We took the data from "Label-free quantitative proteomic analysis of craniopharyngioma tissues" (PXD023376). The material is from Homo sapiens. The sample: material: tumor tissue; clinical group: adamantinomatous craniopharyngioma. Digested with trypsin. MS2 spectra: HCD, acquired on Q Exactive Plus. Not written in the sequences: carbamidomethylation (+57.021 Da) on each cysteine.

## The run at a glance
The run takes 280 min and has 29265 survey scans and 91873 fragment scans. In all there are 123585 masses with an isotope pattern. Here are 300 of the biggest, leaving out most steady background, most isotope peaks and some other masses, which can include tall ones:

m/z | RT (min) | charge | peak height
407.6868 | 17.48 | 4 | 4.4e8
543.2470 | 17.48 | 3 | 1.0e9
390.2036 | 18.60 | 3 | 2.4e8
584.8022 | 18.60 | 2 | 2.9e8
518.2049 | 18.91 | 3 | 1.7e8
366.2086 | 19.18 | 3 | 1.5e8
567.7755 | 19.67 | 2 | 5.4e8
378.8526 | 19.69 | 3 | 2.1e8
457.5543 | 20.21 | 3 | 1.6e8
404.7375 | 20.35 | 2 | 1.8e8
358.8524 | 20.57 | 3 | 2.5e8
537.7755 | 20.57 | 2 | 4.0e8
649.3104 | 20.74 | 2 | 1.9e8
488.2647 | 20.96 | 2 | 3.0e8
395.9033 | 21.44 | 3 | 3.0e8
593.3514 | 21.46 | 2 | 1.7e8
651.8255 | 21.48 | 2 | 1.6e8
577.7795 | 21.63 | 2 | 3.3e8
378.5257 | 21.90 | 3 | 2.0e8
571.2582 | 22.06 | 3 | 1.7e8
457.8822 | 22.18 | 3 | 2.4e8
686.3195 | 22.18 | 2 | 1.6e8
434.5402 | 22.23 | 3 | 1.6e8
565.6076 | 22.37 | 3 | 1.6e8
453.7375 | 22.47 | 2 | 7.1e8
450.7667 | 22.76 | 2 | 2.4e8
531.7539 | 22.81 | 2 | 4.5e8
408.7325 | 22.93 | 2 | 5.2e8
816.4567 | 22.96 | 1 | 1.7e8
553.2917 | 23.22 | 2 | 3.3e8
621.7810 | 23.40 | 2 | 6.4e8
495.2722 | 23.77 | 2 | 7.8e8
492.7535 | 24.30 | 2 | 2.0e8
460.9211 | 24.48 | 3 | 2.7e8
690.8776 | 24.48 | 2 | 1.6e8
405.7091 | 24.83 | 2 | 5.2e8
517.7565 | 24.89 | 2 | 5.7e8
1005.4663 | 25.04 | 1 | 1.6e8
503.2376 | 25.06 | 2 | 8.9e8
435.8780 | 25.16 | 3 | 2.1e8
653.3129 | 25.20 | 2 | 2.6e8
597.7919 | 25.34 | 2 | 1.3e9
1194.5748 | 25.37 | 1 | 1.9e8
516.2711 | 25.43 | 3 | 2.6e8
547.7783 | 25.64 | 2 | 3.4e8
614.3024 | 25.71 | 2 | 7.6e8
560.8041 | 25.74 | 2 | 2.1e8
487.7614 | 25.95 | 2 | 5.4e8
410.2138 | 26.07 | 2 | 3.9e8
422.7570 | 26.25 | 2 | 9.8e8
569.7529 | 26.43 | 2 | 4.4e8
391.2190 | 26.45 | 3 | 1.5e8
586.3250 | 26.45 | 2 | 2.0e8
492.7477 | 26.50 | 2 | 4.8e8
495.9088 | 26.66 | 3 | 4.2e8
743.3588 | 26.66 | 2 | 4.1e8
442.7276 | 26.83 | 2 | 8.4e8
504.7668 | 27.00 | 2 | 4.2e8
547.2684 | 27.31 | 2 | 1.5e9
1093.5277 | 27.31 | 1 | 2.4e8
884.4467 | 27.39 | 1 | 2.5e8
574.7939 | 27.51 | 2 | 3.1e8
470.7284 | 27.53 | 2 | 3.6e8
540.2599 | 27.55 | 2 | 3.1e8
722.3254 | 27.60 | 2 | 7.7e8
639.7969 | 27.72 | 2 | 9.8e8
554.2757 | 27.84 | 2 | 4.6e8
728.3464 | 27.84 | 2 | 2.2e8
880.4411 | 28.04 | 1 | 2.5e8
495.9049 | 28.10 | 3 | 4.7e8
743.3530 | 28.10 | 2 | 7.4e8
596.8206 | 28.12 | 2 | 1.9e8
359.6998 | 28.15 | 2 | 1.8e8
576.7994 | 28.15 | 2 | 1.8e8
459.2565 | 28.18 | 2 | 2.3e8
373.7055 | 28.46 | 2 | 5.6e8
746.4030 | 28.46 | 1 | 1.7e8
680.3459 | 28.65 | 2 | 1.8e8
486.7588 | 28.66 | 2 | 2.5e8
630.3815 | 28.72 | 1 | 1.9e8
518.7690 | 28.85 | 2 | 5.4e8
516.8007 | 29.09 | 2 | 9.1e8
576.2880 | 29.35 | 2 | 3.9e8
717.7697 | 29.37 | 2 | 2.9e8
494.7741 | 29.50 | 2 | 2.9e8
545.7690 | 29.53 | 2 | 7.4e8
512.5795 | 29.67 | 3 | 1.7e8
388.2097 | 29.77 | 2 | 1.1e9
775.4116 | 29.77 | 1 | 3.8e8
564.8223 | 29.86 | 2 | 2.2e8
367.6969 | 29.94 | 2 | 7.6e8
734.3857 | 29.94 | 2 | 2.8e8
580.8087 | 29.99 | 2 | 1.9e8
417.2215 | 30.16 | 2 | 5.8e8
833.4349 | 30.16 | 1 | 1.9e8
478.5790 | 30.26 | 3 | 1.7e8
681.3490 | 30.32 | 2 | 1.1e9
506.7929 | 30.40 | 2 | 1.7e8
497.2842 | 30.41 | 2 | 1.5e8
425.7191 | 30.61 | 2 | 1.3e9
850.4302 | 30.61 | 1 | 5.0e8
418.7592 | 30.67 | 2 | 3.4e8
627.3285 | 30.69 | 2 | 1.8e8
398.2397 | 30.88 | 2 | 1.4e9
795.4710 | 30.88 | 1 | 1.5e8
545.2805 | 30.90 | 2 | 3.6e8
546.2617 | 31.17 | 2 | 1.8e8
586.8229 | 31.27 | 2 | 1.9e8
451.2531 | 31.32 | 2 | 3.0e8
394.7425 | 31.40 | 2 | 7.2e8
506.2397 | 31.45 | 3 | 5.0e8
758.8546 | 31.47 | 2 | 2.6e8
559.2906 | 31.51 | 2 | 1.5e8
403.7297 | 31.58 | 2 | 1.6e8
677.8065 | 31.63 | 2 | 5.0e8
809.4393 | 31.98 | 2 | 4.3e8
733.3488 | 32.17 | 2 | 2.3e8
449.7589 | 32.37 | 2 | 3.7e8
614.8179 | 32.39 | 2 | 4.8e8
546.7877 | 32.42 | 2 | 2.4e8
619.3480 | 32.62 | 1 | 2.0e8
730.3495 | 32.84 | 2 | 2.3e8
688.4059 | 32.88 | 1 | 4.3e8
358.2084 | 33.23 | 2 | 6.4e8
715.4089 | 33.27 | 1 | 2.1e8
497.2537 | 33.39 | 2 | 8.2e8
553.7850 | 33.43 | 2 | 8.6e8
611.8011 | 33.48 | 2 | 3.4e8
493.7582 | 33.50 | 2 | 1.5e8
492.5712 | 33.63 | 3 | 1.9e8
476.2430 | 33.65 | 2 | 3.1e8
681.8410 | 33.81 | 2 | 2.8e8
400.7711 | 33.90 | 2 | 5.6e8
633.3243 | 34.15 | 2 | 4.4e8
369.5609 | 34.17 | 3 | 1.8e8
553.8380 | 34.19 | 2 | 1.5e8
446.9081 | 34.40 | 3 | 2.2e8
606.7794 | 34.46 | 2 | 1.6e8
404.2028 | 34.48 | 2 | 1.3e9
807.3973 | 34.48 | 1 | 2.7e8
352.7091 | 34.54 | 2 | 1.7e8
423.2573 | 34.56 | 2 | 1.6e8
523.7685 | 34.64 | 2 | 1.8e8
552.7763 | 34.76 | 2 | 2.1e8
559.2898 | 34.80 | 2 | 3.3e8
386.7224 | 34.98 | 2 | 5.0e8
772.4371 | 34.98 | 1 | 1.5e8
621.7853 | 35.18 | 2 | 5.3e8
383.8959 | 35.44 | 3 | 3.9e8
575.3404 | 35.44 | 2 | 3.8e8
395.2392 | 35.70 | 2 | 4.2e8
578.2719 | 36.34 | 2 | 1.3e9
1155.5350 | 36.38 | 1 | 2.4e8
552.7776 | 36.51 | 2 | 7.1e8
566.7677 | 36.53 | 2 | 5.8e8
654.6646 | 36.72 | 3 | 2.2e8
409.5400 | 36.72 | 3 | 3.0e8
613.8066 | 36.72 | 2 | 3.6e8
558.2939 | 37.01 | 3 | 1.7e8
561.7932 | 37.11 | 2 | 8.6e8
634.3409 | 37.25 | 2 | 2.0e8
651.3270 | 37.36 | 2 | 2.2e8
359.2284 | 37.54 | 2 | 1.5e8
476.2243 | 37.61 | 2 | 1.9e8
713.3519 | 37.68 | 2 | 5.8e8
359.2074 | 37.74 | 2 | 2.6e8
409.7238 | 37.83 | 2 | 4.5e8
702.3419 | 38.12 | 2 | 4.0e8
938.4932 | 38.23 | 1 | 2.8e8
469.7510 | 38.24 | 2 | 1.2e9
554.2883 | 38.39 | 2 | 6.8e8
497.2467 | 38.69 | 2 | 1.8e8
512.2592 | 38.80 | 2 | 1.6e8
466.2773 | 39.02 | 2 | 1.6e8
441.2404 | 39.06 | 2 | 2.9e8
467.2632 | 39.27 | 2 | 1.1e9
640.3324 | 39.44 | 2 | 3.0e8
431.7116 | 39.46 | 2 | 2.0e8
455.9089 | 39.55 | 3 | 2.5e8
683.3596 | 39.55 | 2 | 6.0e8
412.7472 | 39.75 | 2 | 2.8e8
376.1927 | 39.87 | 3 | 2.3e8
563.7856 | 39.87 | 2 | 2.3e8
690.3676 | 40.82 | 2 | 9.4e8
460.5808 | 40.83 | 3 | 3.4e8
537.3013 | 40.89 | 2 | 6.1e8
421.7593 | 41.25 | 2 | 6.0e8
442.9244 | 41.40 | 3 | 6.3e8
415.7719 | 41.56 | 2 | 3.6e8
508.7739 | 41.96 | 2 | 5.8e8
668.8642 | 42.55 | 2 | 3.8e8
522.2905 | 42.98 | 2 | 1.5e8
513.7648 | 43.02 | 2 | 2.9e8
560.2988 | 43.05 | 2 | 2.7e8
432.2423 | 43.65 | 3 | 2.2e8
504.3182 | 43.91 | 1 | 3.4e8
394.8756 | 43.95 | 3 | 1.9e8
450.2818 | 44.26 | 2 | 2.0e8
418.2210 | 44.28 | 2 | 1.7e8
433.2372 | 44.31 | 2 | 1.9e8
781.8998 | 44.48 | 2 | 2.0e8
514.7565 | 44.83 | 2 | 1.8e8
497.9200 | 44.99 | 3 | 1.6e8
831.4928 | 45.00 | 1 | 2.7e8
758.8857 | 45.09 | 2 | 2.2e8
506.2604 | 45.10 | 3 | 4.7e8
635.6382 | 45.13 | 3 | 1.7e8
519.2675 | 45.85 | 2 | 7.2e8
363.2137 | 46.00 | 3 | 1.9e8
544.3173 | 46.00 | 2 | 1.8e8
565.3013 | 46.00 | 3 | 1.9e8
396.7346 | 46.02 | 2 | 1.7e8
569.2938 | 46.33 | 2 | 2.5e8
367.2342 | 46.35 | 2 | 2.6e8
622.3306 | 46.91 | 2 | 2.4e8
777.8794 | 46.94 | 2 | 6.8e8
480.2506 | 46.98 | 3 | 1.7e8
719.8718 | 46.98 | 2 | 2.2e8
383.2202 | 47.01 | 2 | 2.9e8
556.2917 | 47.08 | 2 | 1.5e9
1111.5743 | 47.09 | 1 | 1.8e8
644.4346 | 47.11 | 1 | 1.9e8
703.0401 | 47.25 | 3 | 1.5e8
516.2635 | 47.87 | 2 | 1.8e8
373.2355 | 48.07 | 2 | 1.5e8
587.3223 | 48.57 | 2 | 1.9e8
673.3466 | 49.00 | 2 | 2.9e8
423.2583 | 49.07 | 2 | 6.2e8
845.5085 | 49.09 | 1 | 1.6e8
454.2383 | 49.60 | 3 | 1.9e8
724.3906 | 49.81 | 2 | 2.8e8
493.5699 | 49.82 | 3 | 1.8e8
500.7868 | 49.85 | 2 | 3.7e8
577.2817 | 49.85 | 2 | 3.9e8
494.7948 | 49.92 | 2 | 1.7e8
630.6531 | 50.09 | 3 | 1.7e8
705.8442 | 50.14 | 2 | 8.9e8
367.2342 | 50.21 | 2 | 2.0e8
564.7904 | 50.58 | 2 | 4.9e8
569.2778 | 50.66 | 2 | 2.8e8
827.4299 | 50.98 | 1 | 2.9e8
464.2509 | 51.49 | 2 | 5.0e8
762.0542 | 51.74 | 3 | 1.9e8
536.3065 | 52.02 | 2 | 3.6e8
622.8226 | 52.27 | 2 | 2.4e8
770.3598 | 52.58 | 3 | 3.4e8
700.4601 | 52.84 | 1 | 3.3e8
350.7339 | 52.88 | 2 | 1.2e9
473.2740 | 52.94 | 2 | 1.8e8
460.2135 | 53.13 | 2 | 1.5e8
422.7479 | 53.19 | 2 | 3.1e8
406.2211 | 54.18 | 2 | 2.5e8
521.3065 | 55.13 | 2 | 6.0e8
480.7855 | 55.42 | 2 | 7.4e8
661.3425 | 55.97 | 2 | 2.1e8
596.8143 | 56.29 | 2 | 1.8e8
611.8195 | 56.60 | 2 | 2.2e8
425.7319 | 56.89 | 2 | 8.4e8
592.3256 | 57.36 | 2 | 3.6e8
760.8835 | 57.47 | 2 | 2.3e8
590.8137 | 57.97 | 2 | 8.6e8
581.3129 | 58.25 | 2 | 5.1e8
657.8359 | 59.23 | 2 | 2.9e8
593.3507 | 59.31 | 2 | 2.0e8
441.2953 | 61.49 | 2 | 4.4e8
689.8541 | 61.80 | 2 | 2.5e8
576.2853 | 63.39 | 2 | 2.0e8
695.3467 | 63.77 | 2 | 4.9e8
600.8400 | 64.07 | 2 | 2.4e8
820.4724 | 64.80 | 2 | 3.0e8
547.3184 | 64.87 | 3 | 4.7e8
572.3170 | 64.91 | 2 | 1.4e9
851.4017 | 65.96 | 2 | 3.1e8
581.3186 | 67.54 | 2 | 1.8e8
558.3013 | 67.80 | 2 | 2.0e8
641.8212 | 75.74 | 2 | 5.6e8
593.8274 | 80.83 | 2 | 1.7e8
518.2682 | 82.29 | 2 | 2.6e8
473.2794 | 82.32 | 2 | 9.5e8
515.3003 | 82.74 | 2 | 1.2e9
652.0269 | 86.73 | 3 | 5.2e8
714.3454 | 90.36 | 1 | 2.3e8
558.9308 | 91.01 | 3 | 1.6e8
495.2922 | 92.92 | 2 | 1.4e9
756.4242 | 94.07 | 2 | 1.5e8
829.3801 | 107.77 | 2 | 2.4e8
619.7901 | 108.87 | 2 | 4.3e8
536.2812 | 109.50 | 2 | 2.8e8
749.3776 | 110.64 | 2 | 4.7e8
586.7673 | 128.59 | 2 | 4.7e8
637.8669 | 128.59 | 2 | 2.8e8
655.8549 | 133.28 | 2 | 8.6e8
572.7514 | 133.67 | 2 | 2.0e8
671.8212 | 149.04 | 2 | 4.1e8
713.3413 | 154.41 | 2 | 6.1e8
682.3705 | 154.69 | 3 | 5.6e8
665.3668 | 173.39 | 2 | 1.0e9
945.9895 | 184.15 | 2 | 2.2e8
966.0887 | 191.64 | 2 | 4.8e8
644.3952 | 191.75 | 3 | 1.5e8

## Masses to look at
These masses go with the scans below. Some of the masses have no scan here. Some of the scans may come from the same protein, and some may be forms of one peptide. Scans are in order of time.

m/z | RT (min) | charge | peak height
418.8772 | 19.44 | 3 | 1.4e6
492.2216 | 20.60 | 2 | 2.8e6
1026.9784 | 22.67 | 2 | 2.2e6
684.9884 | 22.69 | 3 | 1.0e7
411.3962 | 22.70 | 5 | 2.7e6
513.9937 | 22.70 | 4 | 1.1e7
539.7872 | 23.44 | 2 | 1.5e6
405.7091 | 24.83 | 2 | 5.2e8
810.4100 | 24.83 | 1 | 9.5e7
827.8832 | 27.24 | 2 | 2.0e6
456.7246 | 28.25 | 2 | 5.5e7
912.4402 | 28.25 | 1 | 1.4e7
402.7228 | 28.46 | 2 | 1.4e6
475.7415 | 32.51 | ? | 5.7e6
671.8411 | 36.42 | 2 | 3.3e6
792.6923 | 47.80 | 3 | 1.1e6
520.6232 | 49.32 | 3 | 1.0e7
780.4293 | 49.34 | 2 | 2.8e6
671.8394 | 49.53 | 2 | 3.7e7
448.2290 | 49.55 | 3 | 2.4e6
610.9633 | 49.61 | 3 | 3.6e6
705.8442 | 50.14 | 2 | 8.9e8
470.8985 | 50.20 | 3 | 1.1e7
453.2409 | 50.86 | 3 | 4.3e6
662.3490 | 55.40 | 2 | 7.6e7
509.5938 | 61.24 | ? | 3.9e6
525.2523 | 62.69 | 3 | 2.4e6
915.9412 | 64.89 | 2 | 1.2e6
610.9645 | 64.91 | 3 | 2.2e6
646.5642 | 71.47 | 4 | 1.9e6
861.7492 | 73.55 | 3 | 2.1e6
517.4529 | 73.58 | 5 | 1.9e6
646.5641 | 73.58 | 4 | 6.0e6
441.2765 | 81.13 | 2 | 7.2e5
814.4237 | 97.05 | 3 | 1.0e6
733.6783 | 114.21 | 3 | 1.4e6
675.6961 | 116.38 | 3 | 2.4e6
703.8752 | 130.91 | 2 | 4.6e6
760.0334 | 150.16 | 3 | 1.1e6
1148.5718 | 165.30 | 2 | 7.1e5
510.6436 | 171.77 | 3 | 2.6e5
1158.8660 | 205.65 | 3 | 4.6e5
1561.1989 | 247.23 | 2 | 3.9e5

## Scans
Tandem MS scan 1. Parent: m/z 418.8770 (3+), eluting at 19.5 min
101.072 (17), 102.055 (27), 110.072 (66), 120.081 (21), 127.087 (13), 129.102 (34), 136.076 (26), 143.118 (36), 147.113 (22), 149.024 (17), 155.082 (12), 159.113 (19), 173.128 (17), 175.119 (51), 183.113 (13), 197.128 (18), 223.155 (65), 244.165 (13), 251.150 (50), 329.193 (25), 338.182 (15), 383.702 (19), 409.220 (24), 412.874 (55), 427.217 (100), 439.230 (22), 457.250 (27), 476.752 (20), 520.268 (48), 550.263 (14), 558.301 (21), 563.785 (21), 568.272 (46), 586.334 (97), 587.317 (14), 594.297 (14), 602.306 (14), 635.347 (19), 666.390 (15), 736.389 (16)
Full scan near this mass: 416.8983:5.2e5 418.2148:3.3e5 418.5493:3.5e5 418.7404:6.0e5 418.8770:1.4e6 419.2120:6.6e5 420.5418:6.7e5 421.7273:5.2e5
Ion assignments:
  175.12 y1
  383.70 y7²⁺
  427.22 y8²⁺
  476.75 y9²⁺
  520.27 y10²⁺
  563.79 y11²⁺
  602.31 y6-NH3
  101.07 a1
  412.87 prec-H2O³⁺
  120.08 immonium F
Top candidate: QSSVSFRSGGSR - 99%

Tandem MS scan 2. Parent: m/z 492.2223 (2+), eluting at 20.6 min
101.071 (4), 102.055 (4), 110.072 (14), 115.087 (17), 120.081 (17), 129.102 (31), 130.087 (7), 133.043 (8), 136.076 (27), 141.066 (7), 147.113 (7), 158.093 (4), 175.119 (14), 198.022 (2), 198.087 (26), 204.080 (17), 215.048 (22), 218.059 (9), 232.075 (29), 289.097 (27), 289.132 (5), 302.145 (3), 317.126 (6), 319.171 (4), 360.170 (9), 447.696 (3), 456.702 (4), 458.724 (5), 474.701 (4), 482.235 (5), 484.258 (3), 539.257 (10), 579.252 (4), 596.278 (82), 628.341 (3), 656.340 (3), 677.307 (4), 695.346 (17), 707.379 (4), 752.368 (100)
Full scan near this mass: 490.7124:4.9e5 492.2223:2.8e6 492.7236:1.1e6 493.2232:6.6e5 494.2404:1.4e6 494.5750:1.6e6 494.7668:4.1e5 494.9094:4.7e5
Ion assignments:
  175.12 y1
  319.17 y3
  482.24 y4
  539.26 y5
  596.28 y6
  695.35 y7
  752.37 y8
  456.70 y9²⁺
  232.08 b2
  289.10 b3
  158.09 y1-NH3
  302.15 y3-NH3
  579.25 y6-NH3
  447.70 y9-H2O²⁺
  204.08 a2
  218.06 internal CG
  317.13 internal CGV
  133.04 immonium C(cam)
  136.08 immonium Y
Top candidate: ACGVGGYGSR - 99%

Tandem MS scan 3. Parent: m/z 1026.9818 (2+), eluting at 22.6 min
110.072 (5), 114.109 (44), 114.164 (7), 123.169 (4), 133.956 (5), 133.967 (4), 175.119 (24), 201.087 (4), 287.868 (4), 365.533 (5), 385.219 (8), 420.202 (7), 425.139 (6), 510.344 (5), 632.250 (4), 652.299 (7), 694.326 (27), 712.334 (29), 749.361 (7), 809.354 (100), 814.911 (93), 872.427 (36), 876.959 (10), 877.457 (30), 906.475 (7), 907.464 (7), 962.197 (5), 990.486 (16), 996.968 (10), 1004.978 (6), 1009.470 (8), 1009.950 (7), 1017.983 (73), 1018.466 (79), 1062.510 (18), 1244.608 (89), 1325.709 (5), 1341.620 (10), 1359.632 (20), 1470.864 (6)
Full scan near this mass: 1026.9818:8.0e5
Ion assignments:
  175.12 y1
  420.20 y3
  749.36 y6
  1244.61 y10
  1359.63 y11
  814.91 y13²⁺
  872.43 y14²⁺
  425.14 b4
  694.33 b6
  809.35 b7
  1341.62 y11-H2O
  1017.98 prec-H2O²⁺
  1018.47 prec-NH3²⁺
  385.22 internal DLR
  110.07 immonium H
Top candidate: HGDDLRN[Deamidated]TKHEISEMNR - 90%

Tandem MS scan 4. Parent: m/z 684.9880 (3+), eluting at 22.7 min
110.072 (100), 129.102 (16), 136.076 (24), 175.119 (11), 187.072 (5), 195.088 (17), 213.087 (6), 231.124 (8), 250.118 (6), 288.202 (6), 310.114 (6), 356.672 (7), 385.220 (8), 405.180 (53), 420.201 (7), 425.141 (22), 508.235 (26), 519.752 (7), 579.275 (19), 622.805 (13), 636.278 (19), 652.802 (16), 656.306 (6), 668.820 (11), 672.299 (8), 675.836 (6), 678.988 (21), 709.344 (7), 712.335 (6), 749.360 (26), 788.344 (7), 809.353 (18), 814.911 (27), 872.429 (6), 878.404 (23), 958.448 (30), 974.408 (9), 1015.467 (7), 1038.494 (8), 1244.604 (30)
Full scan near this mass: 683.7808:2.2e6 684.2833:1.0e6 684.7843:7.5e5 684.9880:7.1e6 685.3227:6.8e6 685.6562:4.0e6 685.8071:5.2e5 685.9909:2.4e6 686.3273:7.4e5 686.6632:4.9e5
The same neutral mass as scan 3, at another charge and at about the same time. Recurring here: scan 3's b4, b7, y1, y3, y6, y10, y13²⁺ and y14²⁺.
Ion assignments:
  175.12 y1
  420.20 y3
  636.28 y5
  749.36 y6
  878.40 y7
  1015.47 y8
  508.24 y8²⁺
  1244.60 y10
  622.81 y10²⁺
  814.91 y13²⁺
  872.43 y14²⁺
  958.45 y16²⁺
  195.09 b2
  310.11 b3
  425.14 b4
  809.35 b7
  405.18 b7²⁺
  1038.49 b9
  519.75 b9²⁺
  652.80 b11²⁺
  709.34 b12²⁺
  579.28 b10-H2O²⁺
  678.99 prec-H2O³⁺
  385.22 internal DLR
  110.07 immonium H
Top candidate: HGDDLRN[Deamidated]TKHEISEMNR - 98%

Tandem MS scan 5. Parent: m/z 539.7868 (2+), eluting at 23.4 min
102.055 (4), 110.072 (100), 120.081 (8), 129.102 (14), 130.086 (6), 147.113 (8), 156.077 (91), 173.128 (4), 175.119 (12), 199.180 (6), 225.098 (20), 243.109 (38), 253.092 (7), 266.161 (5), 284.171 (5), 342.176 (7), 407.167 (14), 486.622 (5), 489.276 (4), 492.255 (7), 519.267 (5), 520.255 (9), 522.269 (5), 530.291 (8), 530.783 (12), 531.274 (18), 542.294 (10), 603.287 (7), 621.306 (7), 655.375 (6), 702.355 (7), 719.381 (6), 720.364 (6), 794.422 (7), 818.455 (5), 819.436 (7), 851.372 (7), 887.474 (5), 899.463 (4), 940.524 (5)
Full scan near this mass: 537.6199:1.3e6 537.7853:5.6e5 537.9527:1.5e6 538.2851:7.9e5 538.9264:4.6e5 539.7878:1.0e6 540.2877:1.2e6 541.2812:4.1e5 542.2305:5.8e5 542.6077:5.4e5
Ion assignments:
  156.08 y1
  243.11 y2
  342.18 y3
  542.29 y5
  655.38 y6
  225.10 y2-H2O
  407.17 b4-NH3
  519.27 b5-H2O
  520.26 b5-NH3
  621.31 b6-NH3
  719.38 b7-H2O
  720.36 b7-NH3
  818.46 b8-H2O
  819.44 b8-NH3
  530.78 prec-H2O²⁺
  531.27 prec-NH3²⁺
  110.07 immonium H
Top candidate: QGTHITVVSH - 99%

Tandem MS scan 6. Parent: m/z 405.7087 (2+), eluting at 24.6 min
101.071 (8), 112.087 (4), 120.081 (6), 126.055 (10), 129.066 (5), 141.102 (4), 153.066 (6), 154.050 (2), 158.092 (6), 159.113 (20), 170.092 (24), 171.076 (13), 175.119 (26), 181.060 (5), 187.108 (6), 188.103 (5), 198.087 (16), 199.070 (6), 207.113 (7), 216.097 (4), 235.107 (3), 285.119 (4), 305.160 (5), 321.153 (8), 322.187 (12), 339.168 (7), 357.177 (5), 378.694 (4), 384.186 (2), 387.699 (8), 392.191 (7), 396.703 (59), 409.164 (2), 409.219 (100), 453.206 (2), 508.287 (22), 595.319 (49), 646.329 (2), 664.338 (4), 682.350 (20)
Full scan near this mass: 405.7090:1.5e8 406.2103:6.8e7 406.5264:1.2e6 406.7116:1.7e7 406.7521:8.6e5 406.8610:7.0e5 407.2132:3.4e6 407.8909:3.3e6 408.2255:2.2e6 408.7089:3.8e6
Ion assignments:
  175.12 y1
  322.19 y2
  409.22 y3
  508.29 y4
  595.32 y5
  682.35 y6
  216.10 b2
  158.09 y1-NH3
  305.16 y2-NH3
  392.19 y3-NH3
  664.34 y6-H2O
  198.09 b2-H2O
  199.07 b2-NH3
  285.12 b3-H2O
  384.19 b4-H2O
  101.07 a1
  188.10 a2
  396.70 prec-H2O²⁺
  159.11 internal SV-CO
  187.11 internal SV
  207.11 internal SF-CO
  235.11 internal SF
  112.09 immonium R-NH3
  120.08 immonium F
Top candidate: QSSVSFR - 99%

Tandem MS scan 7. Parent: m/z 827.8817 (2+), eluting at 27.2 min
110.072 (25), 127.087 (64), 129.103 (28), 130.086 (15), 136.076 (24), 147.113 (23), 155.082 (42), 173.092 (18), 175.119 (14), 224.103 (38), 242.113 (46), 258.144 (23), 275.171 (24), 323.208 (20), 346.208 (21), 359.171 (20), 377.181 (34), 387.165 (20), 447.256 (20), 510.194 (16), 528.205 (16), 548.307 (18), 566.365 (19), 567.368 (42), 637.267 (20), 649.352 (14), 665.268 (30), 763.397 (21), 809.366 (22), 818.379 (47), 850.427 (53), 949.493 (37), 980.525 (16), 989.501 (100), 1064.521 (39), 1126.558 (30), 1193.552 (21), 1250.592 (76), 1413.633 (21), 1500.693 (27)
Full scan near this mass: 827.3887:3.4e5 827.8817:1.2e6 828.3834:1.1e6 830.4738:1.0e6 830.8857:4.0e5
Ion assignments:
  147.11 y1
  275.17 y2
  346.21 y3
  447.26 y4
  548.31 y5
  649.35 y6
  763.40 y7
  850.43 y8
  949.49 y9
  1064.52 y10
  1250.59 y12
  1500.69 y14
  155.08 b2
  242.11 b3
  129.10 y1-H2O
  130.09 y1-NH3
  258.14 y2-NH3
  224.10 b3-H2O
  387.17 b4-H2O
  127.09 a2
  173.09 internal TA
  136.08 immonium Y
Top candidate: GPSYGEDVSNTTTAQK - 99%

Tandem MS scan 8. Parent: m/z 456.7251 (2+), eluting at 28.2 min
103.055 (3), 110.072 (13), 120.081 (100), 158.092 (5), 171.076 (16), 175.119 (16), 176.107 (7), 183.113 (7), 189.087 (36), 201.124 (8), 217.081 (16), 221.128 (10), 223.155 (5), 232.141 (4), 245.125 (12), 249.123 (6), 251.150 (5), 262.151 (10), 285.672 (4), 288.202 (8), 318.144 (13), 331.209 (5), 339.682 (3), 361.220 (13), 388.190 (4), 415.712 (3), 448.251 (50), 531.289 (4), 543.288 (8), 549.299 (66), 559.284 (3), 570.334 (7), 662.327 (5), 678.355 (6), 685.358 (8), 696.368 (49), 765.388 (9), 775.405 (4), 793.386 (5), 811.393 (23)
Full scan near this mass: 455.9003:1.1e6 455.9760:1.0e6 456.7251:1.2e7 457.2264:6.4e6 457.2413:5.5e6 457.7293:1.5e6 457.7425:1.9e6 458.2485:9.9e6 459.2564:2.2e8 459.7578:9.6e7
Ion assignments:
  175.12 y1
  262.15 y2
  361.22 y3
  448.25 y4
  549.30 y5
  696.37 y6
  811.39 y7
  217.08 b2
  158.09 y1-NH3
  245.13 y2-NH3
  531.29 y5-H2O
  678.36 y6-H2O
  339.68 y6-H2O²⁺
  793.39 y7-H2O
  189.09 a2
  221.13 internal FT-CO
  249.12 internal FT
  120.08 immonium F
Top candidate: TS[Formyl]FTSVSR - 90%

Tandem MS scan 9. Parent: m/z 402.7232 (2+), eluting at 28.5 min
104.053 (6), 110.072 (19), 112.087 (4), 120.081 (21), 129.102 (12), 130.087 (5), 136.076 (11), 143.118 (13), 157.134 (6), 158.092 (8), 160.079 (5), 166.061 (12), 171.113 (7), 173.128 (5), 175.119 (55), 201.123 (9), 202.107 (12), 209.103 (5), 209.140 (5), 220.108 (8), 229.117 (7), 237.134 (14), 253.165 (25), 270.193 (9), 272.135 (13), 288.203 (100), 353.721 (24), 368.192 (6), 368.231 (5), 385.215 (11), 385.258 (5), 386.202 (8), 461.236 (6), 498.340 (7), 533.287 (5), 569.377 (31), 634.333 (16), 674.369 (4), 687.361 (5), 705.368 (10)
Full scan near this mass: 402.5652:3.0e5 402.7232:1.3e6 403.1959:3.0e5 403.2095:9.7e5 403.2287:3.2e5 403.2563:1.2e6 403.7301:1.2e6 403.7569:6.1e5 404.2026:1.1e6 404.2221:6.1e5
Ion assignments:
  175.12 y1
  533.29 y4
  634.33 y5
  705.37 y6
  171.11 b2
  386.20 b4
  158.09 y1-NH3
  687.36 y6-H2O
  368.19 b4-H2O
  143.12 a2
  104.05 immonium M
  112.09 immonium R-NH3
Top candidate: VATNIMR - 99%

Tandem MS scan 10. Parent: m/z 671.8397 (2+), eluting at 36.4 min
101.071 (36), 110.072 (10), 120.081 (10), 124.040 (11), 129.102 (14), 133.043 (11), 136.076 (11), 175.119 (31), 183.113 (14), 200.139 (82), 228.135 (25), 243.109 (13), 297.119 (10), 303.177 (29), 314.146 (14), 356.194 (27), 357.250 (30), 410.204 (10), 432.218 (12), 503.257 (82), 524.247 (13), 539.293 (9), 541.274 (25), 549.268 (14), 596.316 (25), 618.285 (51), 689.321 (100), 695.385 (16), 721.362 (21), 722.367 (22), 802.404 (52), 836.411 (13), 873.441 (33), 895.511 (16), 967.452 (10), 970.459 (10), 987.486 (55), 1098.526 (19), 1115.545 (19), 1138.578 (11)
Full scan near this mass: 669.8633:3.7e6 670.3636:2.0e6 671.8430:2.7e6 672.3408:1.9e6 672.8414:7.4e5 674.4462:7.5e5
Ion assignments:
  175.12 y1
  303.18 y2
  432.22 y3
  503.26 y4
  618.29 y5
  689.32 y6
  802.40 y7
  873.44 y8
  987.49 y9
  1115.55 y10
  228.14 b2
  356.19 b3
  541.27 b5
  970.46 y9-NH3
  1098.53 y10-NH3
  549.27 y10-H2O²⁺
  524.25 b5-NH3
  200.14 a2
  243.11 internal QN
  314.15 internal QNA
  101.07 immonium Q
Top candidate: NLQNAIADAEQR - 99%

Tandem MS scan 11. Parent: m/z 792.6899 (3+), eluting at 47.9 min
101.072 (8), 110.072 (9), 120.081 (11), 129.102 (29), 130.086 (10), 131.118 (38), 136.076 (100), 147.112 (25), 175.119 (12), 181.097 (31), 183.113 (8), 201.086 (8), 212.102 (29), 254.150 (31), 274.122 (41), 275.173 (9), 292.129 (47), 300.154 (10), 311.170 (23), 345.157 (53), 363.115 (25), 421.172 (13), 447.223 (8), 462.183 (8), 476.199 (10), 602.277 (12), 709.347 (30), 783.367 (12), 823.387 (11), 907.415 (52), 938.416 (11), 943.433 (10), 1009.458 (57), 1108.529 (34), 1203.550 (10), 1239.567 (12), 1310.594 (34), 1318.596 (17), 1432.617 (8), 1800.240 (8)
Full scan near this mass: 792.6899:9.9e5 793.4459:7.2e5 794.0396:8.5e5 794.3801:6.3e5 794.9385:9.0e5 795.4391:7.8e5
Ion assignments:
  147.11 y1
  275.17 y3
  1203.55 y12
  602.28 y12²⁺
  1318.60 y13
  1432.62 y14
  907.42 y18²⁺
  292.13 b2
  421.17 b3
  783.37 b15²⁺
  129.10 y1-H2O
  130.09 y1-NH3
  274.12 b2-H2O
  201.09 internal EA
  212.10 internal PN
  311.17 internal PNV
  101.07 immonium Q
  110.07 immonium H
  120.08 immonium F
  136.08 immonium Y
Top candidate: YQEAAPNVANN[Deamidated]TGPHAASCFGAK - 80% or YQEAAPNVAN[Deamidated]NTGPHAASCFGAK - 5% or other - 15%

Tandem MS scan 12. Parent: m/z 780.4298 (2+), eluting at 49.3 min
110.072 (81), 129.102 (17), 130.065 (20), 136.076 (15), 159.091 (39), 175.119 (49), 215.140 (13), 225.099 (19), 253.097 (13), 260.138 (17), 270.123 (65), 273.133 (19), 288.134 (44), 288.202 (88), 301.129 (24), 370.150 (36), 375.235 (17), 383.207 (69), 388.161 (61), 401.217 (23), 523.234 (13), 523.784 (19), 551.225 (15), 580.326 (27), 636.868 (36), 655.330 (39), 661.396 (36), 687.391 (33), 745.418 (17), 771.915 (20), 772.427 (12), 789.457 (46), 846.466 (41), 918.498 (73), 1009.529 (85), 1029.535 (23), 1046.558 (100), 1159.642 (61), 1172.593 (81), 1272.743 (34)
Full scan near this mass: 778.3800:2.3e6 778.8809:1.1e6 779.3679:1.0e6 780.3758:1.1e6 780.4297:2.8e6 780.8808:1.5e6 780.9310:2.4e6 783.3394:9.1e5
Ion assignments:
  175.12 y1
  375.24 y3
  661.40 y6
  789.46 y7
  918.50 y8
  1046.56 y9
  523.78 y9²⁺
  1159.64 y10
  580.33 y10²⁺
  636.87 y11²⁺
  687.39 y12²⁺
  288.13 b2
  401.22 b3
  772.43 y7-NH3
  1029.54 y9-NH3
  270.12 b2-H2O
  383.21 b3-H2O
  260.14 a2
  771.92 prec-NH3²⁺
  215.14 internal TL
  159.09 immonium W
Top candidate: WTLLQEQGTKTVR - 99%

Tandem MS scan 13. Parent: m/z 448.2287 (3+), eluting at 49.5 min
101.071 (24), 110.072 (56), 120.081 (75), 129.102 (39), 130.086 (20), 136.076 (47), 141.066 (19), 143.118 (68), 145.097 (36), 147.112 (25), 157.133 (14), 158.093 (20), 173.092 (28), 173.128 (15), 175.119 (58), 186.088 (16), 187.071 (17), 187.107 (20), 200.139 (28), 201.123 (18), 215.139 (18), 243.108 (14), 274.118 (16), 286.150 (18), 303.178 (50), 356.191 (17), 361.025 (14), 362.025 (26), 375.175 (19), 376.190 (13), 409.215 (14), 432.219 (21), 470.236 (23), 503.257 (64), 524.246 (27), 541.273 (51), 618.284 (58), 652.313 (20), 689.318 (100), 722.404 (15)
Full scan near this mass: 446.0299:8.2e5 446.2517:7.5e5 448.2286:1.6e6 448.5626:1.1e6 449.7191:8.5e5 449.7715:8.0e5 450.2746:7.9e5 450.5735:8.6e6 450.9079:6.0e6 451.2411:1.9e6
Same neutral mass as scan 10, at another charge, but 13 min later. The peaks in common include scan 10's b3, b5, y1, y2, y3, y4, y5 and y6.
Ion assignments:
  175.12 y1
  303.18 y2
  432.22 y3
  503.26 y4
  618.28 y5
  689.32 y6
  356.19 b3
  470.24 b4
  541.27 b5
  158.09 y1-NH3
  286.15 y2-NH3
  524.25 b5-NH3
  200.14 a2
  186.09 internal NA
  187.07 internal AD
  243.11 internal QN
  101.07 immonium Q
Top candidate: NLQNAIADAEQR - 99%

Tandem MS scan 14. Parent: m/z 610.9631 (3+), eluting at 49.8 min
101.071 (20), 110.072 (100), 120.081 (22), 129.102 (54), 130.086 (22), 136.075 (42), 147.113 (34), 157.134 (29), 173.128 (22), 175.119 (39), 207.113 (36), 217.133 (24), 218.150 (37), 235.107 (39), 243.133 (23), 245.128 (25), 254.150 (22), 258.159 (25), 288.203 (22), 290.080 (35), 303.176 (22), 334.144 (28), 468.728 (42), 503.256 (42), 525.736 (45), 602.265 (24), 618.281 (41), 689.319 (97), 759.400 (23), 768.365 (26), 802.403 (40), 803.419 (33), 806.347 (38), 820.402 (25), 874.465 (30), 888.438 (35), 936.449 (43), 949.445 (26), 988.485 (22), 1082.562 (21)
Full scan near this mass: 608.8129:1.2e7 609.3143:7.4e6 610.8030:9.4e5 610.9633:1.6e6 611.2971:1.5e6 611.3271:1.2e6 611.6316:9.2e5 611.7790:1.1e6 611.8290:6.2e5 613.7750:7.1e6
Compared with scan 10, the neutral mass is about 488.20 Da heavier. Recurring here: scan 10's y1, y2, y4, y5, y6 and y7.
Ion assignments:
  175.12 y1
  303.18 y2
  503.26 y4
  618.28 y5
  689.32 y6
  802.40 y7
  602.27 b5
  120.08 b2-H2O²⁺
  101.07 immonium Q
Top candidate: KQCANLQN[Deamidated]AIADAEQR - 65% or KQCANLQ[Deamidated]NAIADAEQR - 20% or KQCAN[Deamidated]LQNAIADAEQR - 5%

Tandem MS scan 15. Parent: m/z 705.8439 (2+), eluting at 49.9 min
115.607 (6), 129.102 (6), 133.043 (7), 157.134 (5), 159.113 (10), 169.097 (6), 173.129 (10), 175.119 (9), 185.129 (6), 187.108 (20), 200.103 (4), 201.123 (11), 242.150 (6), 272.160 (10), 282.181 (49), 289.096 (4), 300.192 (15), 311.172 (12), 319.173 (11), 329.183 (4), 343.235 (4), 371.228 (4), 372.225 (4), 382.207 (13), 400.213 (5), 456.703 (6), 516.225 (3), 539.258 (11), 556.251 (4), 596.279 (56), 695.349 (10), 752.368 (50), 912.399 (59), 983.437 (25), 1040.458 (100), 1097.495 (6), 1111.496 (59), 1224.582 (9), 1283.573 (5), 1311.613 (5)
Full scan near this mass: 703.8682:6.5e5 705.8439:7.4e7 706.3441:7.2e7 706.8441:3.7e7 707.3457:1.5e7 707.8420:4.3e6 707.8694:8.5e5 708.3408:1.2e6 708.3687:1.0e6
Relative to scan 2, the neutral mass is about 427.24 Da heavier. The peaks in common include that scan's y1, y3, y5, y6, y7, y8 and y9²⁺.
Ion assignments:
  175.12 y1
  319.17 y3
  539.26 y5
  596.28 y6
  695.35 y7
  752.37 y8
  912.40 y9
  456.70 y9²⁺
  983.44 y10
  1040.46 y11
  1111.50 y12
  556.25 y12²⁺
  1224.58 y13
  1311.61 y14
  187.11 b2
  300.19 b3
  371.23 b4
  169.10 b2-H2O
  282.18 b3-H2O
  159.11 a2
  343.24 a4
  157.13 internal LA-CO
  173.13 internal SL-CO
  185.13 internal LA
  200.10 internal AGA
  201.12 internal SL
  242.15 internal LAG
  272.16 internal SLA
  289.10 internal GAC
  329.18 internal SLAG
  133.04 immonium C(cam)
Top candidate: VSLAGACGVGGYGSR - 99%

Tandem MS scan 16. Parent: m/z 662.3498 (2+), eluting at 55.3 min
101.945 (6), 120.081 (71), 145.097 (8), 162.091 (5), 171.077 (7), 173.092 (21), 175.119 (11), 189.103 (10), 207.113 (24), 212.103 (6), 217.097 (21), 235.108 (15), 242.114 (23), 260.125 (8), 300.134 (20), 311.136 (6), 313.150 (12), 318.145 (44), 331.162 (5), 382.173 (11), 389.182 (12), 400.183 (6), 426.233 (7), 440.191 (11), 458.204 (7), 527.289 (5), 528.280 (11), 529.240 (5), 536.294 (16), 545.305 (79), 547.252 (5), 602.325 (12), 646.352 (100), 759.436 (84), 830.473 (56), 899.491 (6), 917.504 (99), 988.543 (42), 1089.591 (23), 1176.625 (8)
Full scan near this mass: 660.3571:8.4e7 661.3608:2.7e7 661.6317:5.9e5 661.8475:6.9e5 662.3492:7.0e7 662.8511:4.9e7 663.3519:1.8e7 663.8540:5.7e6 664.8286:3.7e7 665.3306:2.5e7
Ion assignments:
  175.12 y1
  545.31 y5
  646.35 y6
  759.44 y7
  830.47 y8
  917.50 y9
  988.54 y10
  1089.59 y11
  1176.63 y12
  235.11 b2
  527.29 y5-H2O
  528.28 y5-NH3
  899.49 y9-H2O
  536.29 y11-H2O²⁺
  217.10 b2-H2O
  318.15 b3-H2O
  389.18 b4-H2O
  547.25 b6-H2O
  207.11 a2
  145.10 internal TA-CO
  173.09 internal TA
  242.11 internal STA-H2O
  260.13 internal STA
  331.16 internal TASA
  120.08 immonium F
Top candidate: FSTASAITPSVSR - 99%

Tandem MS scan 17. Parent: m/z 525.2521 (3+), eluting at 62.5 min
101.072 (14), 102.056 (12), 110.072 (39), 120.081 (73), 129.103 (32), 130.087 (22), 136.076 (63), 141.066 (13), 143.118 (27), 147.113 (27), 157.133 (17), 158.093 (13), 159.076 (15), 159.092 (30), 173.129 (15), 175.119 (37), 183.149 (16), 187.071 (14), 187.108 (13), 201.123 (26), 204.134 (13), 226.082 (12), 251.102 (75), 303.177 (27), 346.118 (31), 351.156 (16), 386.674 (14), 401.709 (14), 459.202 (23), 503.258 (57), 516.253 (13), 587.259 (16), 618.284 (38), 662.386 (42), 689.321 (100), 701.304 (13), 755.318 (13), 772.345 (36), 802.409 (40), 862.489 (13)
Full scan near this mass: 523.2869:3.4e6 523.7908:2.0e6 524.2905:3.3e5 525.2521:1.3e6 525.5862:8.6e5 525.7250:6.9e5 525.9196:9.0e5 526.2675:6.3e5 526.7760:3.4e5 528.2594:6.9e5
Compared with scan 10, this peptide measures about 231.07 Da heavier. The peaks in common include scan 10's y1, y2, y4, y5, y6 and y7. Shifted by that mass: scan 10's b2 to 459.20 (b4 here), b3 to 587.26 (b5 here), b5 to 772.35 (b7 here).
Ion assignments:
  175.12 y1
  303.18 y2
  503.26 y4
  618.28 y5
  689.32 y6
  802.41 y7
  401.71 y7²⁺
  346.12 b3
  459.20 b4
  587.26 b5
  701.30 b6
  772.35 b7
  158.09 y1-NH3
  755.32 b7-NH3
  159.08 internal AD-CO
  187.07 internal AD
  101.07 immonium Q
  102.06 immonium E
Top candidate: CANLQNAIADAEQR - 99%

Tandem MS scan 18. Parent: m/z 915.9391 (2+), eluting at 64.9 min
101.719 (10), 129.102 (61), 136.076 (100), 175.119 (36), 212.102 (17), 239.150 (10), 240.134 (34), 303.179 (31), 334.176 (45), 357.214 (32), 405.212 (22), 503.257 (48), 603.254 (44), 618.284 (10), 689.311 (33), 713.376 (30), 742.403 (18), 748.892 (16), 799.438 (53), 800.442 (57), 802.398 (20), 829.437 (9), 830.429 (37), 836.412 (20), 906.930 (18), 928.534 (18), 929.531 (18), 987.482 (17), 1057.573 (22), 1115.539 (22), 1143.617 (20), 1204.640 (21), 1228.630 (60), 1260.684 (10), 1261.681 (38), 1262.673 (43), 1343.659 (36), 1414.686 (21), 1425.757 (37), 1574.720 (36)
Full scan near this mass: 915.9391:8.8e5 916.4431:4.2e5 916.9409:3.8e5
Relative to scan 17, the neutral mass is about 257.13 Da heavier. Recurring here: scan 17's y1, y2, y4, y5, y6 and y7. Moved by the same mass: that scan's b3 to 603.25 (b5 here).
Ion assignments:
  175.12 y1
  303.18 y2
  503.26 y4
  618.28 y5
  689.31 y6
  802.40 y7
  987.48 y9
  1115.54 y10
  1228.63 y11
  1343.66 y12
  1414.69 y13
  1574.72 y14
  603.25 b5
  239.15 b2-H2O
  240.13 b2-NH3
  906.93 prec-H2O²⁺
Top candidate: KQCAN[Deamidated]LQNAIADAEQR - 99%

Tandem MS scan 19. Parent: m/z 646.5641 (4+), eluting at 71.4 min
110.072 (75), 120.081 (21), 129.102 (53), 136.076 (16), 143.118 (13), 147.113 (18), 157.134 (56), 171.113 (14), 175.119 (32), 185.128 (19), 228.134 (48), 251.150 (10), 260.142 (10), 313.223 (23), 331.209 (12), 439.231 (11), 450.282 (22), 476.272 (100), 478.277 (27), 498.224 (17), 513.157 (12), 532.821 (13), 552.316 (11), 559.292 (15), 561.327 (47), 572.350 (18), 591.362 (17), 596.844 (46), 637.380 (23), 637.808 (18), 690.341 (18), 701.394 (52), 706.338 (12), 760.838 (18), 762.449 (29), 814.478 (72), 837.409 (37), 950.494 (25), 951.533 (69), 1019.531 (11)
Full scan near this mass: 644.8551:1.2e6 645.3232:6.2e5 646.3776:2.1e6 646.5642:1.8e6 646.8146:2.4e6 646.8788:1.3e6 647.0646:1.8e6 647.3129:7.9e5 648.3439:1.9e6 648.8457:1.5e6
Ion assignments:
  147.11 y1
  690.34 y6
  837.41 y7
  950.49 y8
  185.13 b2
  559.29 b5
  760.84 b13²⁺
  129.10 y1-H2O
  157.13 a2
  110.07 immonium H
  120.08 immonium F
Top candidate: AIMKDPDDHTVCHLLFANQTEK - 90%

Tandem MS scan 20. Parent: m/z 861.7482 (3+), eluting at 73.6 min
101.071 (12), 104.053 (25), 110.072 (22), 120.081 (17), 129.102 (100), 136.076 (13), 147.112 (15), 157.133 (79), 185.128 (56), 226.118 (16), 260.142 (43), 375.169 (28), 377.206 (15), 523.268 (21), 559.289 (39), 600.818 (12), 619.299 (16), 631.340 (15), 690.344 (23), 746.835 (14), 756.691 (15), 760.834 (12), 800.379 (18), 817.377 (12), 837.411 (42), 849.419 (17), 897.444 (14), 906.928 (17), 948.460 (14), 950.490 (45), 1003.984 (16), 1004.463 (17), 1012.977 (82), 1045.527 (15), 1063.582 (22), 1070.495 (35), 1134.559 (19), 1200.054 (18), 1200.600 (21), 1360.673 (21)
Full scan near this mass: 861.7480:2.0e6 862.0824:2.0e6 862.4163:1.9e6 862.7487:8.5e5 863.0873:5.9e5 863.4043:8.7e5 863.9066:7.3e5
Same neutral mass as scan 19, at another charge, but 2 min later. Shared peaks include that scan's b2, b5, b13²⁺, y1, y6, y7 and y8.
Ion assignments:
  147.11 y1
  377.21 y3
  619.30 y5
  690.34 y6
  837.41 y7
  950.49 y8
  1063.58 y9
  600.82 y10²⁺
  1360.67 y11
  849.42 y14²⁺
  906.93 y15²⁺
  1012.98 y17²⁺
  1070.50 y18²⁺
  1134.56 y19²⁺
  756.69 y19³⁺
  1200.05 y20²⁺
  800.38 y20³⁺
  185.13 b2
  559.29 b5
  760.83 b13²⁺
  817.38 b14²⁺
  129.10 y1-H2O
  1003.98 y17-H2O²⁺
  1004.46 y17-NH3²⁺
  157.13 a2
  260.14 internal MK
  375.17 internal MKD
  101.07 immonium Q
  104.05 immonium M
  110.07 immonium H
  120.08 immonium F
Top candidate: AIMKDPDDHTVCHLLFANQTEK - 99%

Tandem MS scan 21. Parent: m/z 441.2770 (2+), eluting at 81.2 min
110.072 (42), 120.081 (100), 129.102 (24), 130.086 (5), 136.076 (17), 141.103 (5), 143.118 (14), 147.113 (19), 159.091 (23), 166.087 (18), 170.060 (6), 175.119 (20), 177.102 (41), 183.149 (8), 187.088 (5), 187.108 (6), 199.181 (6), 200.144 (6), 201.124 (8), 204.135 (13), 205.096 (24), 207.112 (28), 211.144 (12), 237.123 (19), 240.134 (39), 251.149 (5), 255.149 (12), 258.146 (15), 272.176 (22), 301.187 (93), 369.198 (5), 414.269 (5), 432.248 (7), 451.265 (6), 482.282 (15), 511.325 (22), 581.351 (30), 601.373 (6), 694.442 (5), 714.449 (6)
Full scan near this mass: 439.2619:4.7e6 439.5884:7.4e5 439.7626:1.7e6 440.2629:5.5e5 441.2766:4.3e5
Ion assignments:
  147.11 y1
  204.14 y2
  301.19 y3
  414.27 y4
  511.33 y5
  258.15 b3
  129.10 y1-H2O
  130.09 y1-NH3
  187.11 y2-NH3
  240.13 b3-H2O
Top candidate: GSLLPIPGK - 99%

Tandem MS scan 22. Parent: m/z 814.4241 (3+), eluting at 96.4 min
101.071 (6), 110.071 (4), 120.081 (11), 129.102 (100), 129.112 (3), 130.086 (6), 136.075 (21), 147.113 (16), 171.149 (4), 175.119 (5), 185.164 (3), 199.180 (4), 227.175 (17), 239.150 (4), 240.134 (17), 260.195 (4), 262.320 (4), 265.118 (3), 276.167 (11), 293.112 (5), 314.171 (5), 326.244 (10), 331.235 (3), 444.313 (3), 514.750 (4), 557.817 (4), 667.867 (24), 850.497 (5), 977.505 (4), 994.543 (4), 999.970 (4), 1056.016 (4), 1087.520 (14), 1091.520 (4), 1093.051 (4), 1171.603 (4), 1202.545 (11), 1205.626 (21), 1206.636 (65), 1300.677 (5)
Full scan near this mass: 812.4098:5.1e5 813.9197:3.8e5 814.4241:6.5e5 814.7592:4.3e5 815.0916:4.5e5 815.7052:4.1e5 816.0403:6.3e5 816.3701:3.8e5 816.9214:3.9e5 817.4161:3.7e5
Ion assignments:
  147.11 y1
  260.20 y2
  331.24 y3
  444.31 y4
  557.82 y10²⁺
  1300.68 y12
  977.51 y18²⁺
  1093.05 y20²⁺
  514.75 b9²⁺
  1056.02 b19²⁺
  1091.52 b20²⁺
  129.10 y1-H2O
  130.09 y1-NH3
  239.15 b2-H2O
  240.13 b2-NH3
  120.08 b2-H2O²⁺
  314.17 internal ELA
  101.07 immonium Q
  129.11 immonium R
Top candidate: KQCANLQNAIADAEQRGELALK - 90%

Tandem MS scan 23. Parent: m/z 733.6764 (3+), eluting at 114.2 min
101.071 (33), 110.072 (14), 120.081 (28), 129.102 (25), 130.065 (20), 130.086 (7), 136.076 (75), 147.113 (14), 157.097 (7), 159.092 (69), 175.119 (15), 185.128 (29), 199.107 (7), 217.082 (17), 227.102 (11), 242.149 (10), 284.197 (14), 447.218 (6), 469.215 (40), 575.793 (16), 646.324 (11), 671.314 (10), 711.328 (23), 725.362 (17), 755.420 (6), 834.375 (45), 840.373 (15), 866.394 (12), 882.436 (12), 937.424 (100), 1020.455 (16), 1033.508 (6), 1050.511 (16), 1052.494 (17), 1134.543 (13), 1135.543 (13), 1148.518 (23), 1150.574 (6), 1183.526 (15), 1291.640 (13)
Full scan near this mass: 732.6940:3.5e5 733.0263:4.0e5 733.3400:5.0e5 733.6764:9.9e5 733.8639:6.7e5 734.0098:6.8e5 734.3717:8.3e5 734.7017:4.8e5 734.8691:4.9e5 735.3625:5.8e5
Ion assignments: none made
Top candidate: no confident match

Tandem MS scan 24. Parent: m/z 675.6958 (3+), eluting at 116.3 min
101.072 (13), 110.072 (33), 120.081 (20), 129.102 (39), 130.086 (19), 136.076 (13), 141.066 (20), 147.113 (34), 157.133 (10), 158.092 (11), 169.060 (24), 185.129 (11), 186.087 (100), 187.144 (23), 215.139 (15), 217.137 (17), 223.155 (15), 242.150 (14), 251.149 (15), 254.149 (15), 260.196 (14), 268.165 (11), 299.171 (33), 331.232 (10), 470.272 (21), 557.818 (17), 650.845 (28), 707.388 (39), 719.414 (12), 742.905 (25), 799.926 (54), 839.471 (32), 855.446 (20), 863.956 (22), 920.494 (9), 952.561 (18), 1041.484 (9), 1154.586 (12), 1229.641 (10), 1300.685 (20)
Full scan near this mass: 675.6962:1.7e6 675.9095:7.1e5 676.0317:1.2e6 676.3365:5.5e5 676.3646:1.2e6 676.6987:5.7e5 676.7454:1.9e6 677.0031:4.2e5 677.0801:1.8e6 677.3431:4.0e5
Compared with scan 22, this peptide measures about 416.18 Da lighter. Recurring here: that scan's y1, y2, y3, y10²⁺ and y12.
Ion assignments:
  147.11 y1
  260.20 y2
  331.23 y3
  557.82 y10²⁺
  1229.64 y11
  1300.69 y12
  650.85 y12²⁺
  707.39 y13²⁺
  742.91 y14²⁺
  799.93 y15²⁺
  863.96 y16²⁺
  920.49 y17²⁺
  186.09 b2
  299.17 b3
  129.10 y1-H2O
  130.09 y1-NH3
  855.45 y16-NH3²⁺
  169.06 b2-NH3
  158.09 a2
  157.13 internal AI-CO
  185.13 internal AI
  242.15 internal LQ
  101.07 immonium Q
Top candidate: ANLQNAIADAEQRGELALK - 99%

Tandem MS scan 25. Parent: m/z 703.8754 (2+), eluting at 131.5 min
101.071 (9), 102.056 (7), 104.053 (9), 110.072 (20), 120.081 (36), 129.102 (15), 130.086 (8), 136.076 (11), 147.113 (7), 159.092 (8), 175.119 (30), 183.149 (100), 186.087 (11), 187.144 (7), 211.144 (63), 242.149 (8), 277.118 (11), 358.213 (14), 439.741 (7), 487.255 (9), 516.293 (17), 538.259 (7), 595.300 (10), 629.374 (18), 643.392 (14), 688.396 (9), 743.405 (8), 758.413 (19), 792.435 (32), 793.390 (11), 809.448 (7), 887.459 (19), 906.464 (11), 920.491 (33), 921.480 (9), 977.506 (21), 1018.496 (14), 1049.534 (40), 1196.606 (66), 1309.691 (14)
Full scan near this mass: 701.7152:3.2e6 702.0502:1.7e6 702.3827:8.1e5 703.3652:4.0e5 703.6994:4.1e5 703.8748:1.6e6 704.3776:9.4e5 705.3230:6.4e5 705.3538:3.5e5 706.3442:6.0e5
Ion assignments:
  175.12 y1
  516.29 y4
  629.37 y5
  792.44 y6
  920.49 y7
  1049.53 y8
  1196.61 y9
  1309.69 y10
  211.14 b2
  358.21 b3
  487.26 b4
  183.15 a2
  277.12 internal FE
  101.07 immonium Q
  102.06 immonium E
  120.08 immonium F
  136.08 immonium Y
Top candidate: PLFEQYINNLR - 99%

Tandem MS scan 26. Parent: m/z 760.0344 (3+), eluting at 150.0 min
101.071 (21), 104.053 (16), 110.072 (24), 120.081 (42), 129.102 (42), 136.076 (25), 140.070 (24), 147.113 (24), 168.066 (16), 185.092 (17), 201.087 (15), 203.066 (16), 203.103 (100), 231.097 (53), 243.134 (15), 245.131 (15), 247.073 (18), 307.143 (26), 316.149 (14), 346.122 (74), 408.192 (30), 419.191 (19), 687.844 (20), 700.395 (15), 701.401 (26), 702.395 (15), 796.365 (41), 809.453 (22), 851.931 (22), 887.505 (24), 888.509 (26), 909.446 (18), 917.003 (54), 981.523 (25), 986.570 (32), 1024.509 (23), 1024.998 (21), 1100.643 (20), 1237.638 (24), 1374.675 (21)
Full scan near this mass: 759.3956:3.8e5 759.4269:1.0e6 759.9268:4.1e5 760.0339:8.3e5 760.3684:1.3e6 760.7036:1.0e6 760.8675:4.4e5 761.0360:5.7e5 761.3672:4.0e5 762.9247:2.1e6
Ion assignments:
  147.11 y1
  307.14 y2
  408.19 y3
  796.37 y7
  909.45 y8
  1237.64 y11
  1374.68 y12
  687.84 y12²⁺
  851.93 y15²⁺
  1024.51 y18²⁺
  231.10 b2
  346.12 b3
  129.10 y1-H2O
  203.10 a2
  245.13 internal ML
  247.07 internal DM
  101.07 immonium Q
  104.05 immonium M
  110.07 immonium H
Top candidate: TEDMVSQLHTNLLGSMLTCK - 99%

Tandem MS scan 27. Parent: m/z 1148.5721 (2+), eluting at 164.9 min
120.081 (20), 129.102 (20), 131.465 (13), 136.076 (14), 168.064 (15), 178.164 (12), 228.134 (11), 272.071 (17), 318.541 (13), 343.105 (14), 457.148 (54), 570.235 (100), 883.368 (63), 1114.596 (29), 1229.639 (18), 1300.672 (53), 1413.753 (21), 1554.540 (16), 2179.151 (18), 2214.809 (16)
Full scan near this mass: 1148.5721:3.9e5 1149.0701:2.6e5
Against scan 24, the neutral mass is about 271.06 Da heavier. Shared peaks include scan 24's y11 and y12. Shifted by that mass: that scan's b2 to 457.15 (b4 here), b3 to 570.24 (b5 here).
Ion assignments:
  1114.60 y10
  1229.64 y11
  1300.67 y12
  1413.75 y13
  272.07 b2
  343.11 b3
  457.15 b4
  570.24 b5
  883.37 b8
  129.10 y1-H2O
  228.13 internal NL
Top candidate: [Gln->pyro-Glu]-QCANLQNAIADAEQRGELALK - 90%

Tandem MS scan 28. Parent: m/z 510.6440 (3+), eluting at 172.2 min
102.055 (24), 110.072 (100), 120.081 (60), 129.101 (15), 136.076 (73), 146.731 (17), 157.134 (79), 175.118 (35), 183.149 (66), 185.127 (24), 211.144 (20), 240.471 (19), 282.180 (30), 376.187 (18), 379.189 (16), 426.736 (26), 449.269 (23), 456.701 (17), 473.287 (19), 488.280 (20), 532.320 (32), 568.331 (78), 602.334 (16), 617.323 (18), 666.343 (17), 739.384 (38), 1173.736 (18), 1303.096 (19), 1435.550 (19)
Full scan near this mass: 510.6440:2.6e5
Ion assignments:
  175.12 y1
  473.29 y5
  739.38 y7
  426.74 y8²⁺
  568.33 y11²⁺
  449.27 y13³⁺
  185.13 b2
  282.18 b3
  157.13 a2
  183.15 internal LP-CO
  211.14 internal LP
  102.06 immonium E
  110.07 immonium H
Top candidate: ALPLALVLHELGAGR - 99%

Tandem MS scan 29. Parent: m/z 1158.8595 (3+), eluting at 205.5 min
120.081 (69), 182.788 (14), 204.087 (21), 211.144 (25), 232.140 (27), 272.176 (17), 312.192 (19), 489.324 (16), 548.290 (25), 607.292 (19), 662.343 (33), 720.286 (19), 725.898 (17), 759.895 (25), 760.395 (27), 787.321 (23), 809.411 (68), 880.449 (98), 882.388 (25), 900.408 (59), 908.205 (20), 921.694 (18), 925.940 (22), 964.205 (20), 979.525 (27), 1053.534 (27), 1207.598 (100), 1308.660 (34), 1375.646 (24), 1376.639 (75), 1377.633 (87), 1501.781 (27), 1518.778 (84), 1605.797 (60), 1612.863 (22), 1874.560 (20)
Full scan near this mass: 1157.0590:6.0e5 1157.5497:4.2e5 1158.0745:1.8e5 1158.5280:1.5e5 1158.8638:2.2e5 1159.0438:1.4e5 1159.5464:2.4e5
Ion assignments: none made
Top candidate: no reliable match

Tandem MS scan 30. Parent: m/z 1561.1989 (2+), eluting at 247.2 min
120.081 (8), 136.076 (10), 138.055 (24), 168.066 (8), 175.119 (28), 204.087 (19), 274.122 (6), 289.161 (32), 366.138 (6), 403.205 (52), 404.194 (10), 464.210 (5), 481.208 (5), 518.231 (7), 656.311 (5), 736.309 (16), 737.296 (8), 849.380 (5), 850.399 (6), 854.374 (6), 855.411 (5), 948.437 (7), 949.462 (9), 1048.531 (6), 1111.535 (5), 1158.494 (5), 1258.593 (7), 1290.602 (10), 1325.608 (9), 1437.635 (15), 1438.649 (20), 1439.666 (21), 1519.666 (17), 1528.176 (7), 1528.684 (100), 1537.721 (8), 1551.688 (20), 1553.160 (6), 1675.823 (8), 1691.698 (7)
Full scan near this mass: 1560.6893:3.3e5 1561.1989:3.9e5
Ion assignments:
  175.12 y1
  289.16 y2
  403.21 y3
  518.23 y4
  736.31 y6
  849.38 y7
  854.37 b7
  481.21 internal FFDA
  120.08 immonium F
Top candidate: MFFDAELSQM[Oxidation]QTHVSDTSVVLSMDNNR with an M+3 precursor - 45% or MFFDAELSQM[Oxidation]QTHVSDTSVVLSMDN[Deamidated]NR with an M+2 precursor - 30% or MFFDAELSQM[Oxidation]Q[Deamidated]THVSDTSVVLSMDNNR with an M+2 precursor - 5% or other - 20%

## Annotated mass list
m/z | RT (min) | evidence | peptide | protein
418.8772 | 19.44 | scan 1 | QSSVSFRSGGSR | KRT5 (or a close relative)
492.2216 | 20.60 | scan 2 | ACGVGGYGSR | KRT5 (or a close relative)
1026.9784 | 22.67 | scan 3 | HGDDLRN[Deamidated]TKHEISEMNR | KRT5 (or a close relative)
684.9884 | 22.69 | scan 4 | HGDDLRN[Deamidated]TKHEISEMNR | KRT5 (or a close relative)
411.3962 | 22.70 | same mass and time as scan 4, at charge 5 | HGDDLRN[Deamidated]TKHEISEMNR | KRT5 (or a close relative)
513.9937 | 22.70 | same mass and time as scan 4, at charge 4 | HGDDLRN[Deamidated]TKHEISEMNR | KRT5 (or a close relative)
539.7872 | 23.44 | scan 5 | QGTHITVVSH | PDHB
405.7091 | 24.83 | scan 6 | QSSVSFR | KRT5 (or a close relative)
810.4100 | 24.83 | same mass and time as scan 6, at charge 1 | QSSVSFR | KRT5 (or a close relative)
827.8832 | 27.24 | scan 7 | GPSYGEDVSNTTTAQK | PML
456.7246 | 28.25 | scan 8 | TS[Formyl]FTSVSR | KRT5 (or a close relative)
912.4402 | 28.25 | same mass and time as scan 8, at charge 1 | TS[Formyl]FTSVSR | KRT5 (or a close relative)
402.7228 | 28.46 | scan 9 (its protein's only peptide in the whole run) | VATNIMR | MEIS1 (or a close relative) (rests on one peptide)
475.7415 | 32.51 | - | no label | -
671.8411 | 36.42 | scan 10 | NLQNAIADAEQR | KRT5 (or a close relative)
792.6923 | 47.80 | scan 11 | YQEAAPNVANN[Deamidated]TGPHAASCFGAK (site uncertain) | CTNND1
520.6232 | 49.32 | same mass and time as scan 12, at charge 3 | WTLLQEQGTKTVR | KRT5 (or a close relative)
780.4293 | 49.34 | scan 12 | WTLLQEQGTKTVR | KRT5 (or a close relative)
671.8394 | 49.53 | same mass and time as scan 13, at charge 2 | NLQNAIADAEQR | KRT5 (or a close relative)
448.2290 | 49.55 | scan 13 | NLQNAIADAEQR | KRT5 (or a close relative)
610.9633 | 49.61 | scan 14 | KQCANLQN[Deamidated]AIADAEQR (site uncertain) | KRT5 (or a close relative)
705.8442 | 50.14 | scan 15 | VSLAGACGVGGYGSR | KRT5 (or a close relative)
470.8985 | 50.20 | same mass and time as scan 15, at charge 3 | VSLAGACGVGGYGSR | KRT5 (or a close relative)
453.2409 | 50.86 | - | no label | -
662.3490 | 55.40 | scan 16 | FSTASAITPSVSR | KRT5 (or a close relative)
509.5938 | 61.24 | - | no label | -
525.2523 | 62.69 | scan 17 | CANLQNAIADAEQR | KRT5 (or a close relative)
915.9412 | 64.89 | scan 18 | KQCAN[Deamidated]LQNAIADAEQR | KRT5 (or a close relative)
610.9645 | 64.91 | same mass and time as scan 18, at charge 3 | KQCAN[Deamidated]LQNAIADAEQR | KRT5 (or a close relative)
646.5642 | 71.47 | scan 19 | AIMKDPDDHTVCHLLFANQTEK | CYB5R3
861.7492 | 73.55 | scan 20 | AIMKDPDDHTVCHLLFANQTEK | CYB5R3
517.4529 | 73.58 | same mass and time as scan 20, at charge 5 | AIMKDPDDHTVCHLLFANQTEK | CYB5R3
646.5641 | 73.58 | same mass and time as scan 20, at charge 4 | AIMKDPDDHTVCHLLFANQTEK | CYB5R3
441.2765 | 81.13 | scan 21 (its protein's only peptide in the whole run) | GSLLPIPGK | YIPF1 (rests on one peptide)
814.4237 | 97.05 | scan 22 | KQCANLQNAIADAEQRGELALK | KRT5 (or a close relative)
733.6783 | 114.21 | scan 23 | no label | -
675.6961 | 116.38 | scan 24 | ANLQNAIADAEQRGELALK | KRT5 (or a close relative)
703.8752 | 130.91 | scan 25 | PLFEQYINNLR | KRT5 (or a close relative)
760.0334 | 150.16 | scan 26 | TEDMVSQLHTNLLGSMLTCK | CBR4
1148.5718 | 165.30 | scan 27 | [Gln->pyro-Glu]-QCANLQNAIADAEQRGELALK | KRT5 (or a close relative)
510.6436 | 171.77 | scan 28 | ALPLALVLHELGAGR | TYMP
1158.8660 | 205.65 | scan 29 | no label | -
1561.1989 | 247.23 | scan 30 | MFFDAELSQM[Oxidation]QTHVSDTSVVLSMDNNR with an M+3 precursor (only a guess) | KRT5 (or a close relative), if the peptide is right

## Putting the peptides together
- Scans 1, 2, 3, 4, 6, 8, 10, 12, 13, 14, 15, 16, 17, 18, 22, 24, 25 and 27: 15 peptides of Keratin, type II cytoskeletal 5 (KRT5, P13647). These scans cover residues 4-15, 17-37, 49-63, 200-212, 217-227, 375-391 and 405-426 of its 590 residues. 2 of the peptides could also come from a close relative. Scan 30 may belong here too.